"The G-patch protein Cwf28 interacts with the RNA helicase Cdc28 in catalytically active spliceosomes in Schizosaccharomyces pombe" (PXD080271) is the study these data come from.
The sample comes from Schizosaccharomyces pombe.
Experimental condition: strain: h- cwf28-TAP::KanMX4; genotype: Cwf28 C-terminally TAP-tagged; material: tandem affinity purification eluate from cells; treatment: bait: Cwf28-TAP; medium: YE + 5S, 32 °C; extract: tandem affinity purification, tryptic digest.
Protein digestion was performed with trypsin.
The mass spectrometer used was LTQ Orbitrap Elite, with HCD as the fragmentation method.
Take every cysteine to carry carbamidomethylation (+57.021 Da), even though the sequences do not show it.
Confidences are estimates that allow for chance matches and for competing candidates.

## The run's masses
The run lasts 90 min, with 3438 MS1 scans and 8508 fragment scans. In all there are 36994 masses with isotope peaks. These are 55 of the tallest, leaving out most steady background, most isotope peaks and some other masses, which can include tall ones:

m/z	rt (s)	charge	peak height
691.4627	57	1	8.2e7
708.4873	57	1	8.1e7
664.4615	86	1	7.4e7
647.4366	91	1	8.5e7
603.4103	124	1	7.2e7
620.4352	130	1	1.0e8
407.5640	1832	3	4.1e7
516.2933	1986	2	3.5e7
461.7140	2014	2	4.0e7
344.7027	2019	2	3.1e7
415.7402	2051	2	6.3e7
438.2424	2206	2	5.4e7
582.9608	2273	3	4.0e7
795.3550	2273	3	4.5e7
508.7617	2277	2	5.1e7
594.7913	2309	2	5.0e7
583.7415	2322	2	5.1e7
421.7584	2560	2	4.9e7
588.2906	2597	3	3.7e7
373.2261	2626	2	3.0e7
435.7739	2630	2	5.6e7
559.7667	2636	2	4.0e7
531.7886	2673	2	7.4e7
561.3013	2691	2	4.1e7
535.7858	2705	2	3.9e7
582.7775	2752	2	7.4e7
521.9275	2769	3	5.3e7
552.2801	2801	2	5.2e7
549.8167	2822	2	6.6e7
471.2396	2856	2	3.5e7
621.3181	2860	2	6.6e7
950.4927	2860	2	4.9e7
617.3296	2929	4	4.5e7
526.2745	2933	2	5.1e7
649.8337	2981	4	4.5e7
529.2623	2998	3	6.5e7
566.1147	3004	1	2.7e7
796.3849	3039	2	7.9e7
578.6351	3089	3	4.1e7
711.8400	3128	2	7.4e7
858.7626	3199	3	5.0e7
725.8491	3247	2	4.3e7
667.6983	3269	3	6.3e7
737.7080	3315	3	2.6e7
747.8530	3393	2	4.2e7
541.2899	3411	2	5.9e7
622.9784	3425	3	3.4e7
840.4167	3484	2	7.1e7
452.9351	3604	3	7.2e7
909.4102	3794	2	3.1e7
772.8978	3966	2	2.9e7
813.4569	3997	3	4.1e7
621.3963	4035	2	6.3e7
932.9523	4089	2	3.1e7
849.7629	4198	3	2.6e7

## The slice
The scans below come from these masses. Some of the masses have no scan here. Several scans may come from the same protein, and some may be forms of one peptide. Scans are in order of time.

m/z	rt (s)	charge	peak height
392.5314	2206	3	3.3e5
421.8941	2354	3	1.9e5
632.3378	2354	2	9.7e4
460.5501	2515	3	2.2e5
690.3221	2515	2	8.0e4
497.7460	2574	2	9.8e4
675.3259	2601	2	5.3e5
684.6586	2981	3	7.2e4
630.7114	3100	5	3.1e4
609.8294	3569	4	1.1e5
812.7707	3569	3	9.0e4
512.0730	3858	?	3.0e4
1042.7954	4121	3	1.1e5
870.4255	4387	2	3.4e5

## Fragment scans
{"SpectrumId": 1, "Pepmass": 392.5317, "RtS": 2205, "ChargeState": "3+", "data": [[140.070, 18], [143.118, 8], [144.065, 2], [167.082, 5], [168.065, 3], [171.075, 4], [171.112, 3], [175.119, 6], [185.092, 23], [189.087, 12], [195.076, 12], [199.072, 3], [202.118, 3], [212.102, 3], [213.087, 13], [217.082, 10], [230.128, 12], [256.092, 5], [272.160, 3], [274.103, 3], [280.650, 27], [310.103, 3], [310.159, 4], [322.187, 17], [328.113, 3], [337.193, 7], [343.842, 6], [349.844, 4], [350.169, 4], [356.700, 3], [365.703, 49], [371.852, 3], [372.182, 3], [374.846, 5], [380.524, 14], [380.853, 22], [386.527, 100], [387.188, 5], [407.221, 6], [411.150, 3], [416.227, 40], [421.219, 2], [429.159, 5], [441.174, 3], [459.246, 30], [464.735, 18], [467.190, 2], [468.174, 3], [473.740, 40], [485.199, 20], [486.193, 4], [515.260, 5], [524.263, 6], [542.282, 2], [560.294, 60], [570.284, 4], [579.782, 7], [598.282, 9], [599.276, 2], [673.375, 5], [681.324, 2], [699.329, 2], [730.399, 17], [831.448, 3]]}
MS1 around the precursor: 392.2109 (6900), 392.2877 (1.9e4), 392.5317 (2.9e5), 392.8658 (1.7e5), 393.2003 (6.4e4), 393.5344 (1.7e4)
Peaks accounted for: 143.118 internal GI-CO, 171.112 internal GI, 175.119 y1, 189.087 internal TD-CO, 199.072 internal TD-H2O, 202.118 a2, 212.102 b2-H2O, 213.087 b2-NH3, 217.082 internal TD, 230.128 y3++, 256.092 internal DTG-H2O, 272.160 internal TGI, 274.103 internal DTG, 280.650 y4++, 322.187 y2, 328.113 b3-NH3, 337.193 y5++, 349.844 y9+++, 356.700 y6-H2O++, 365.703 y6++, 386.527 p-H2O+++, 387.188 internal DTGI, 407.221 y7-H2O++, 416.227 y7++, 429.159 b4-NH3, 459.246 y3, 464.735 y8-H2O++, 473.740 y8++, 485.199 b5-H2O, 515.260 y9-H2O++, 524.263 y9++, 542.282 y4-H2O, 560.294 y4, 598.282 b6-H2O, 673.375 y5, 699.329 b7-H2O, 730.399 y6, 831.448 y7
Best candidate: QTDTGITHFR - 0.99

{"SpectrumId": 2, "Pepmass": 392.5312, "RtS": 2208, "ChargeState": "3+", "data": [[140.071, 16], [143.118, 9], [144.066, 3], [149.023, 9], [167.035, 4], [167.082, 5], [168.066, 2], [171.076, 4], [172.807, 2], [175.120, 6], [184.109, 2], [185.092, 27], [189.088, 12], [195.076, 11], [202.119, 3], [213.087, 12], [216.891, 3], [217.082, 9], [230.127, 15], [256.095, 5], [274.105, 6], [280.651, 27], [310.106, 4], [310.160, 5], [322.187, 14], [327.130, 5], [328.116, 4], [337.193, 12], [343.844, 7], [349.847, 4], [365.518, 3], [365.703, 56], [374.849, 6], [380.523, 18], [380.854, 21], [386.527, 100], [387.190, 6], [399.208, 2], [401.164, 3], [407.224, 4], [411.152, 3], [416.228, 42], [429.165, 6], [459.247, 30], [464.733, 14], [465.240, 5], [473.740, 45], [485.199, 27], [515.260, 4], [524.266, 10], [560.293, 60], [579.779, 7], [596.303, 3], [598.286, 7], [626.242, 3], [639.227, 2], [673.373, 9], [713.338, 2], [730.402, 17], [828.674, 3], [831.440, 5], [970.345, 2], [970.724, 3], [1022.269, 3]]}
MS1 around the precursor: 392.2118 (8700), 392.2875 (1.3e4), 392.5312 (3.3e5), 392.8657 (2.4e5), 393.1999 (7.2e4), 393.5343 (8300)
The same precursor as scan 1 and at about the same time. Shared peaks include scan 1's y5++, y6, y6++, y7, y7++, y8++, y9++ and y9+++.
Peaks accounted for: 175.120 y1, 189.088 internal TD-CO, 202.119 a2, 213.087 b2-NH3, 217.082 internal TD, 230.127 y3++, 256.095 internal DTG-H2O, 274.105 internal DTG, 280.651 y4++, 322.187 y2, 327.130 b3-H2O, 328.116 b3-NH3, 337.193 y5++, 349.847 y9+++, 365.703 y6++, 386.527 p-H2O+++, 387.190 internal DTGI, 407.224 y7-H2O++, 416.228 y7++, 429.165 b4-NH3, 459.247 y3, 464.733 y8-H2O++, 473.740 y8++, 485.199 b5-H2O, 515.260 y9-H2O++, 524.266 y9++, 560.293 y4, 598.286 b6-H2O, 673.373 y5, 730.402 y6, 831.440 y7
Best candidate: QTDTGITHFR - 0.99

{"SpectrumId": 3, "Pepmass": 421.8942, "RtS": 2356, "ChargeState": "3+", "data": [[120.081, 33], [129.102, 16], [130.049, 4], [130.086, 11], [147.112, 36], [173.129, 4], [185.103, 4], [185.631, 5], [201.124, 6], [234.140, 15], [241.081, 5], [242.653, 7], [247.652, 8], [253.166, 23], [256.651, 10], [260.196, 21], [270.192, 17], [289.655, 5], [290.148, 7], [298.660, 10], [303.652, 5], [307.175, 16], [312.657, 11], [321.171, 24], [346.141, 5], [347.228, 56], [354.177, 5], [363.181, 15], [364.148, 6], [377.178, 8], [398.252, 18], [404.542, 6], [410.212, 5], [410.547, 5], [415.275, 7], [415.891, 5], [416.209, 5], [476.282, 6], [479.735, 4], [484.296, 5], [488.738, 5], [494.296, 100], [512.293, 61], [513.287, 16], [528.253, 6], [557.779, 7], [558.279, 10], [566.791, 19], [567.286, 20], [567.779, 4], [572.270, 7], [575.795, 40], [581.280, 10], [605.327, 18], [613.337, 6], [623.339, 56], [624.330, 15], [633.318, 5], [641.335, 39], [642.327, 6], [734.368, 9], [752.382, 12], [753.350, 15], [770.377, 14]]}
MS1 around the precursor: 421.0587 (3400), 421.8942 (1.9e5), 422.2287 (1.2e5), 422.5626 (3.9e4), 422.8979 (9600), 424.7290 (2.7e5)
Peaks accounted for: 120.081 imm(F), 129.102 y1-H2O, 130.086 y1-NH3, 147.112 y1, 173.129 internal SL-CO, 201.124 internal SL, 247.652 y4++, 253.166 b2-NH3, 256.651 b4++, 260.196 y2, 270.192 b2, 312.657 b5-NH3++, 321.171 b5++, 346.141 internal EFS-H2O, 347.228 y3, 364.148 internal EFS, 377.178 b6-NH3++, 398.252 b3, 415.891 p-H2O+++, 476.282 y4-H2O, 484.296 a4, 488.738 y8-H2O++, 494.296 y4, 512.293 b4, 528.253 internal RQNE, 566.791 y9-H2O++, 567.286 y9-NH3++, 575.795 y9++, 605.327 y5-H2O, 613.337 a5, 623.339 y5, 641.335 b5, 734.368 y6-H2O, 752.382 y6, 753.350 b6-NH3, 770.377 b6
Best candidate: IRQNEEFSLK - 0.99

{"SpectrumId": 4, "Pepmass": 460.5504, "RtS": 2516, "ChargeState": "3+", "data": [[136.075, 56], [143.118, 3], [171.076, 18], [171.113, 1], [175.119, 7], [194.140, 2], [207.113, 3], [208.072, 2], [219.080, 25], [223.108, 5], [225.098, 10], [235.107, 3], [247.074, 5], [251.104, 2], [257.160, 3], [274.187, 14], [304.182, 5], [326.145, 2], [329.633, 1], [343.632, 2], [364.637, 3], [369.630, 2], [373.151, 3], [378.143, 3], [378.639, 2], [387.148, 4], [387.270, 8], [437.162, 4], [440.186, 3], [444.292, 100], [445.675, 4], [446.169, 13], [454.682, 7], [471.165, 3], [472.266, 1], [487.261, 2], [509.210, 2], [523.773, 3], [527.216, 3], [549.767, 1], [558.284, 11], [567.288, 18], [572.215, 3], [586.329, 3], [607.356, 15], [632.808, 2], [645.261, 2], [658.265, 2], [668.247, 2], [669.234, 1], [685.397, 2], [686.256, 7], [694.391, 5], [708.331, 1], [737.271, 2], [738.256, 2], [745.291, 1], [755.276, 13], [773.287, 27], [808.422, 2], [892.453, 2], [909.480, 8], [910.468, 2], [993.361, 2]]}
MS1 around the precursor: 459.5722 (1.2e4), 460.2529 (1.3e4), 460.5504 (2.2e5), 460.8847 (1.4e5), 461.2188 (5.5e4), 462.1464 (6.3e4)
Peaks accounted for: 136.075 imm(Y), 143.118 internal GL-CO, 171.113 internal GL, 175.119 y1, 194.140 y3++, 219.080 a2, 223.108 internal SY-CO, 225.098 internal SH, 247.074 b2, 251.104 internal SY, 257.160 y2-NH3, 274.187 y2, 304.182 y5++, 326.145 internal SHT, 343.632 b6++, 378.143 b7-H2O++, 387.148 b7++, 387.270 y3, 440.186 internal SHTN, 444.292 y4, 471.165 b4, 523.773 y9++, 558.284 y10-H2O++, 567.288 y10++, 572.215 b5, 607.356 y5, 632.808 y11++, 658.265 a6, 668.247 b6-H2O, 669.234 b6-NH3, 686.256 b6, 694.391 y6, 745.291 a7, 755.276 b7-H2O, 773.287 b7, 892.453 y8-NH3, 909.480 y8
Best candidate: DMSHTNSYGLVR - 0.99

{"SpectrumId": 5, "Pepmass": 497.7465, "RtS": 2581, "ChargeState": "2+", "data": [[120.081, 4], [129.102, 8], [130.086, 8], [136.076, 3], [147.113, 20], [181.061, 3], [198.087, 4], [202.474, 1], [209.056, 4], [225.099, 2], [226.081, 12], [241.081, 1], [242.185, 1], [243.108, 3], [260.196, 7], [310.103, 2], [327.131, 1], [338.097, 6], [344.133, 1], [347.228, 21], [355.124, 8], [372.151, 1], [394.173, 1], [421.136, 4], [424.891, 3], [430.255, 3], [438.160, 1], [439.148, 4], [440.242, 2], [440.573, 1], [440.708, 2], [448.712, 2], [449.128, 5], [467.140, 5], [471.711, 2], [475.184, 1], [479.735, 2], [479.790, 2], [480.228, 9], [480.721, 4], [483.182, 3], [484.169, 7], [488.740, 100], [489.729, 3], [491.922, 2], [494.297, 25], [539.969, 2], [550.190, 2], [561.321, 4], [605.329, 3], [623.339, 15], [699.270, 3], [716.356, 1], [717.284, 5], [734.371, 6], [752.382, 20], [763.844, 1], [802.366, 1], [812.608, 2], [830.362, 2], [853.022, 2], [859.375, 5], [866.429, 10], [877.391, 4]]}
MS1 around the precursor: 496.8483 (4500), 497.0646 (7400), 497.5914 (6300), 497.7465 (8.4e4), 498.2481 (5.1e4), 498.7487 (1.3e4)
Compared with scan 3, this peptide measures about 269.18 Da lighter. Shared peaks include that scan's y1, y2, y3, y4, y5 and y6. Shifted by that mass: that scan's b4 to 243.108 (b2 here), b5 to 372.151 (b3 here).
Peaks accounted for: 120.081 imm(F), 129.102 y1-H2O, 130.086 y1-NH3, 147.113 y1, 225.099 b2-H2O, 226.081 b2-NH3, 242.185 y2-H2O, 243.108 b2, 260.196 y2, 347.228 y3, 355.124 b3-NH3, 372.151 b3, 483.182 b4-H2O, 484.169 b4-NH3, 488.740 p-H2O++, 494.297 y4, 605.329 y5-H2O, 623.339 y5, 717.284 b6-H2O, 734.371 y6-H2O, 752.382 y6, 830.362 b7-H2O, 866.429 y7
Best candidate: QNEEFSLK - 0.99

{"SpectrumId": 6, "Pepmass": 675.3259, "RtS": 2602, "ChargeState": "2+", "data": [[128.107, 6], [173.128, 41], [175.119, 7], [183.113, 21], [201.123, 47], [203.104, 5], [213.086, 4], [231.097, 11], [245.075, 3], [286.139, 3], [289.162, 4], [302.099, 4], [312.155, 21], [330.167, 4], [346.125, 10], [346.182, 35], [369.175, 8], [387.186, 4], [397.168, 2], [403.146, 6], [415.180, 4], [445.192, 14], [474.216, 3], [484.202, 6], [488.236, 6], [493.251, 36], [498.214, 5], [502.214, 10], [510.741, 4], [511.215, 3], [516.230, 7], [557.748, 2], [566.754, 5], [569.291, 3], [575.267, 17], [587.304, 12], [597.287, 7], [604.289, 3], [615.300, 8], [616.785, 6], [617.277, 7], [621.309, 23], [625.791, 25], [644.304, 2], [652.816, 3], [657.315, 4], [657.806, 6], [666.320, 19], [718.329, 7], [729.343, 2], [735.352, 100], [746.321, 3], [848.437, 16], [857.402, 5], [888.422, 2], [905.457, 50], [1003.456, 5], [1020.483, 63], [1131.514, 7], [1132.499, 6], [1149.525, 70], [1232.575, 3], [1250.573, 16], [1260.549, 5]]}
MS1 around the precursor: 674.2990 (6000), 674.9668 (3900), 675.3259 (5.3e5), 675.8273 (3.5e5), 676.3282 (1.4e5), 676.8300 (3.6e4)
Peaks accounted for: 173.128 a2, 175.119 y1, 183.113 b2-H2O, 201.123 b2, 203.104 internal TE-CO, 213.086 internal TE-H2O, 231.097 internal TE, 245.075 internal ED, 286.139 internal DGI, 289.162 y2, 302.099 internal EDG, 312.155 b3-H2O, 330.167 b3, 346.125 internal TED, 346.182 y3, 403.146 internal TEDG, 415.180 internal EDGI, 445.192 b4, 474.216 a5, 484.202 b5-H2O, 493.251 y4, 502.214 b5, 510.741 y9++, 566.754 y10-NH3++, 575.267 y10++, 587.304 a6, 597.287 b6-H2O, 615.300 b6, 616.785 y11-H2O++, 617.277 y11-NH3++, 621.309 y5, 625.791 y11++, 666.320 p-H2O++, 718.329 y6-NH3, 729.343 b7, 735.352 y6, 848.437 y7, 857.402 b8, 905.457 y8, 1003.456 y9-NH3, 1020.483 y9, 1131.514 y10-H2O, 1132.499 y10-NH3, 1149.525 y10, 1232.575 y11-H2O, 1250.573 y11
Best candidate: VTEDGINQFGNR - 0.99

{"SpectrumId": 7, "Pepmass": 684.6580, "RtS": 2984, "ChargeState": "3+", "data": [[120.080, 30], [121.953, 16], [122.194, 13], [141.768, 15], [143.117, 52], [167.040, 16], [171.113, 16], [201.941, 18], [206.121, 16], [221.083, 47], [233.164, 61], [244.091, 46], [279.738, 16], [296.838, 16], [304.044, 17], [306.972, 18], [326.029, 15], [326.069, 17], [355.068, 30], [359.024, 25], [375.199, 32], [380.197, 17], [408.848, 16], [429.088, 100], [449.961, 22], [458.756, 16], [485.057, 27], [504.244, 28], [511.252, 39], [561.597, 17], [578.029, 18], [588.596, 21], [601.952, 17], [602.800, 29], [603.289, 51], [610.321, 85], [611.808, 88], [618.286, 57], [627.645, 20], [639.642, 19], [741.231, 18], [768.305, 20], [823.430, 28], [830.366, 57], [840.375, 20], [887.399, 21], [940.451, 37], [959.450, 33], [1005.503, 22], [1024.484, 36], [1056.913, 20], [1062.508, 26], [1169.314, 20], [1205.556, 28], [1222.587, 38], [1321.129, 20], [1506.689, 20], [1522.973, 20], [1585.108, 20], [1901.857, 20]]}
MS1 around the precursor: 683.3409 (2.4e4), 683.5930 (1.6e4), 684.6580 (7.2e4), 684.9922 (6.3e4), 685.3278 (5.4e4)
Peaks accounted for: 120.080 imm(F), 233.164 a2, 375.199 b3, 504.244 b4, 511.252 y4, 602.800 y11-H2O++, 603.289 y11-NH3++, 610.321 y5, 611.808 y11++, 618.286 b5, 823.430 y7, 830.366 b7, 887.399 y16-H2O++, 1205.556 y11-NH3, 1222.587 y11
Best candidate: FLNENPDPTNSNVVNYSK - 0.90

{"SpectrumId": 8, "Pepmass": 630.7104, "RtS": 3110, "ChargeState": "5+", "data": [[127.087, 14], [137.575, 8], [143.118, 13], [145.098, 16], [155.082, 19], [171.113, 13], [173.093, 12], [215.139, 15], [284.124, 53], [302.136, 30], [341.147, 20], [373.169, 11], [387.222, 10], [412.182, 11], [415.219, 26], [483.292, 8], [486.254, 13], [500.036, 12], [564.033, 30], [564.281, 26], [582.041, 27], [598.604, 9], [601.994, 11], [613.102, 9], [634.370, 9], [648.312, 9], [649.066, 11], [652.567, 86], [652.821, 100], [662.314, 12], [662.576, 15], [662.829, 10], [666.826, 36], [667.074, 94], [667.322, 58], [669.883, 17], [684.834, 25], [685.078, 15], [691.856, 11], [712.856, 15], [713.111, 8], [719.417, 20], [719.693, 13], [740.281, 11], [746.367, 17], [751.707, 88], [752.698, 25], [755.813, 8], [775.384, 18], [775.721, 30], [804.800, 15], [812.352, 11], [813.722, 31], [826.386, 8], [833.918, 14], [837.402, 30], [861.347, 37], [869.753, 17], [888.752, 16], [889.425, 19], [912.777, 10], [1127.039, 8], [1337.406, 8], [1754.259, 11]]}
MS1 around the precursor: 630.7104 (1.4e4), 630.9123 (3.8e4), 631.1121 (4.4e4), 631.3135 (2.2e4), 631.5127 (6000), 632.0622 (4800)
Peaks accounted for: 145.098 a2, 155.082 b2-H2O, 173.093 b2, 284.124 b3-H2O, 302.136 b3, 341.147 internal GPAD, 387.222 a4, 415.219 b4, 486.254 b5, 691.856 y12++, 751.707 y19+++, 775.384 y20+++, 775.721 y20+++ isotope, 813.722 y21+++, 826.386 b9, 833.918 y14++, 837.402 y22+++, 869.753 y23+++, 888.752 y24+++, 1127.039 y19++
Best candidate: ATEIAGPADAPNDFLHFKDQATETSHPIR - 0.90

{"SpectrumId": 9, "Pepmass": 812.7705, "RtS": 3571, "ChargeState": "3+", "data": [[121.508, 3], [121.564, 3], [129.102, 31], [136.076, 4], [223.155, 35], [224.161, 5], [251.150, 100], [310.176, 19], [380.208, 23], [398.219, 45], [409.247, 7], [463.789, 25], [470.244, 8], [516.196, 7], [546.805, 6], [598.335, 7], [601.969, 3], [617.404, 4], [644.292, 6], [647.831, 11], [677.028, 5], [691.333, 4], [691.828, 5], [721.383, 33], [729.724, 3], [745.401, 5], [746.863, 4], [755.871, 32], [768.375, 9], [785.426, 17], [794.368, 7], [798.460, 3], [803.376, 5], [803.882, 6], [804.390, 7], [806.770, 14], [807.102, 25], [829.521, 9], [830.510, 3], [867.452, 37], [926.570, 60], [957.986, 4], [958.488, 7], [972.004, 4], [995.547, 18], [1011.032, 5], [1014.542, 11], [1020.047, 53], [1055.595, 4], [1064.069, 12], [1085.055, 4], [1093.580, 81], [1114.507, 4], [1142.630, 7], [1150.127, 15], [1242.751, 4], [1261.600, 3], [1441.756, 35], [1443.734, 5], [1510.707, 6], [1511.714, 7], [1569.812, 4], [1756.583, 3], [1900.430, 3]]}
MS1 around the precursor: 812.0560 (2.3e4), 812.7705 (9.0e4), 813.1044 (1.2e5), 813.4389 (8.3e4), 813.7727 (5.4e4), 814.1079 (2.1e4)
Peaks accounted for: 129.102 y1-H2O, 136.076 imm(Y), 223.155 a2, 251.150 b2, 310.176 y2, 380.208 b3-H2O, 398.219 b3, 409.247 y3, 463.789 y8++, 516.196 internal PSDSE, 546.805 b9++, 598.335 internal PSWVK, 617.404 internal PPPLLV, 647.831 b11++, 721.383 y13++, 746.863 b13-H2O++, 755.871 b13++, 768.375 b6, 785.426 y14++, 804.390 b14++, 806.770 p-H2O+++, 807.102 p-NH3+++, 829.521 y7, 867.452 b7, 926.570 y8, 957.986 b17++, 958.488 b17++ isotope, 995.547 b8, 1011.032 y18-H2O++, 1014.542 b18++, 1020.047 y18++, 1064.069 b19++, 1085.055 y19-NH3++, 1093.580 y19++, 1142.630 y10, 1150.127 y20++, 1441.756 y13
Best candidate: HLFPSWVKPSDSEPPPLLVYK - 0.99

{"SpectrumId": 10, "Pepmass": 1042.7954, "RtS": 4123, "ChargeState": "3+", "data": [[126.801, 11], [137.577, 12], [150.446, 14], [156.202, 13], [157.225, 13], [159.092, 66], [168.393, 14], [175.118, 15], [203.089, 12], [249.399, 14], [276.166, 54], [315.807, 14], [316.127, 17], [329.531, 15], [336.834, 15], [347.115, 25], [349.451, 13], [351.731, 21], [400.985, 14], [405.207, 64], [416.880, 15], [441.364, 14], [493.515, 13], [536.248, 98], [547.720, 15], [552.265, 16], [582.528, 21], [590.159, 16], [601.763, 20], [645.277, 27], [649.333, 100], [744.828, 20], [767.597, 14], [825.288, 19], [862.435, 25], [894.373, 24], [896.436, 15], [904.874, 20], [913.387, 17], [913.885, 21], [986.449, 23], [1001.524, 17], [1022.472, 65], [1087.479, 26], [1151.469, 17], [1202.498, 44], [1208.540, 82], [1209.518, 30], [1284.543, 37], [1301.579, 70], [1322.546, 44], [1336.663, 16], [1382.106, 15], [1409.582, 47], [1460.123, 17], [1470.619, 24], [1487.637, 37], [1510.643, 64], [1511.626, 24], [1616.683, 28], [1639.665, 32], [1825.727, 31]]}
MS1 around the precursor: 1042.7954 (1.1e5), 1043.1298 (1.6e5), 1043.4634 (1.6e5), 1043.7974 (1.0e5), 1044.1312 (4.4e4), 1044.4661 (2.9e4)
Peaks accounted for: 159.092 imm(W), 175.118 y1, 276.166 y2, 316.127 internal WE, 347.115 b2, 405.207 y3, 536.248 y4, 645.277 b5, 649.333 y5, 862.435 y7, 904.874 y15-NH3++, 913.387 y15++, 913.885 y15++ isotope, 986.449 b8, 1022.472 y8, 1087.479 b9, 1202.498 b10, 1208.540 y10, 1284.543 b11-NH3, 1301.579 b11, 1382.106 y24-NH3++, 1409.582 y12, 1470.619 b12-NH3, 1487.637 b12, 1510.643 y13, 1616.683 b13, 1639.665 y14
Best candidate: WCQGINNLTDVWETSNGECNVLMETR - 0.99

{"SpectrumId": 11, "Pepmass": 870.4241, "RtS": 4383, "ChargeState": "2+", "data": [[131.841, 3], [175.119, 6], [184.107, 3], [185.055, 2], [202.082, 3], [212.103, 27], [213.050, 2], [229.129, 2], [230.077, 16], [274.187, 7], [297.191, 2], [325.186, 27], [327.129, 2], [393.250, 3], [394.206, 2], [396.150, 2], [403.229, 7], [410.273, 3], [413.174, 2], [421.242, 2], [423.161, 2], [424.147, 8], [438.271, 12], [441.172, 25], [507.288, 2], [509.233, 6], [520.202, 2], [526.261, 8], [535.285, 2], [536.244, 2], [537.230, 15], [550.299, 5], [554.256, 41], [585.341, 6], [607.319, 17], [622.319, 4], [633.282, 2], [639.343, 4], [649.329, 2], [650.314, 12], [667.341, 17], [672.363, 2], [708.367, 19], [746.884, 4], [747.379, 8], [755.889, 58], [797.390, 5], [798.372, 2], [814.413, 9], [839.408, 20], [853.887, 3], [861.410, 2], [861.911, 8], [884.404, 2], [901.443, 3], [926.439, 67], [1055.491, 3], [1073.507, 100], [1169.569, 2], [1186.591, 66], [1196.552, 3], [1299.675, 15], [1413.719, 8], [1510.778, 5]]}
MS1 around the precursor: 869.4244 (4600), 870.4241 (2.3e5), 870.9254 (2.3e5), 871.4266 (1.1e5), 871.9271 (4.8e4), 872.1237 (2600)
Peaks accounted for: 175.119 y1, 184.107 internal NP-CO, 202.082 a2, 212.103 internal NP, 213.050 b2-NH3, 230.077 b2, 274.187 y2, 325.186 internal PNL, 327.129 b3, 403.229 y3, 423.161 b4-H2O, 424.147 b4-NH3, 438.271 internal PNLL, 441.172 b4, 526.261 a5, 536.244 b5-H2O, 537.230 b5-NH3, 550.299 y4, 554.256 b5, 585.341 internal PNLLF, 607.319 y5, 639.343 a6, 649.329 b6-H2O, 650.314 b6-NH3, 667.341 b6, 708.367 y6, 746.884 y13-H2O++, 747.379 y13-NH3++, 755.889 y13++, 814.413 b7, 839.408 y7, 861.911 p-NH3++, 901.443 b8, 926.439 y8, 1055.491 y9-H2O, 1073.507 y9, 1169.569 y10-NH3, 1186.591 y10, 1299.675 y11, 1413.719 y12, 1510.778 y13
Best candidate: DNPNLLFSMTGFEVR - 0.99

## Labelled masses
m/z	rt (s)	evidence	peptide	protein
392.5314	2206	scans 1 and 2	QTDTGITHFR	spp42
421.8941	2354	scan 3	IRQNEEFSLK	spp42
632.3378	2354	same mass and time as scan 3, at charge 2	IRQNEEFSLK	spp42
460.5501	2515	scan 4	DMSHTNSYGLVR	spp42
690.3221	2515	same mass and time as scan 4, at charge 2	DMSHTNSYGLVR	spp42
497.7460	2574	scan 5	QNEEFSLK	spp42
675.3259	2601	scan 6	VTEDGINQFGNR	spp42
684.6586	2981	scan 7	FLNENPDPTNSNVVNYSK	spp42
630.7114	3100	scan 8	ATEIAGPADAPNDFLHFKDQATETSHPIR	spp42
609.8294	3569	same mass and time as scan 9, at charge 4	HLFPSWVKPSDSEPPPLLVYK	spp42
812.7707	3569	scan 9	HLFPSWVKPSDSEPPPLLVYK	spp42
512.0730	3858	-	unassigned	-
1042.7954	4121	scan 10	WCQGINNLTDVWETSNGECNVLMETR	spp42
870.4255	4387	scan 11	DNPNLLFSMTGFEVR	spp42

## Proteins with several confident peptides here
- Scans 1, 2, 3, 4, 5, 6, 7, 8, 9, 10 and 11: 10 peptides of Pre-mRNA-splicing factor spp42 (spp42, O14187). These scans cover residues 957-1003, 1044-1055, 1081-1109, 1136-1153, 1206-1220, 1225-1234, 1256-1267 and 1369-1378 of its 2363 residues.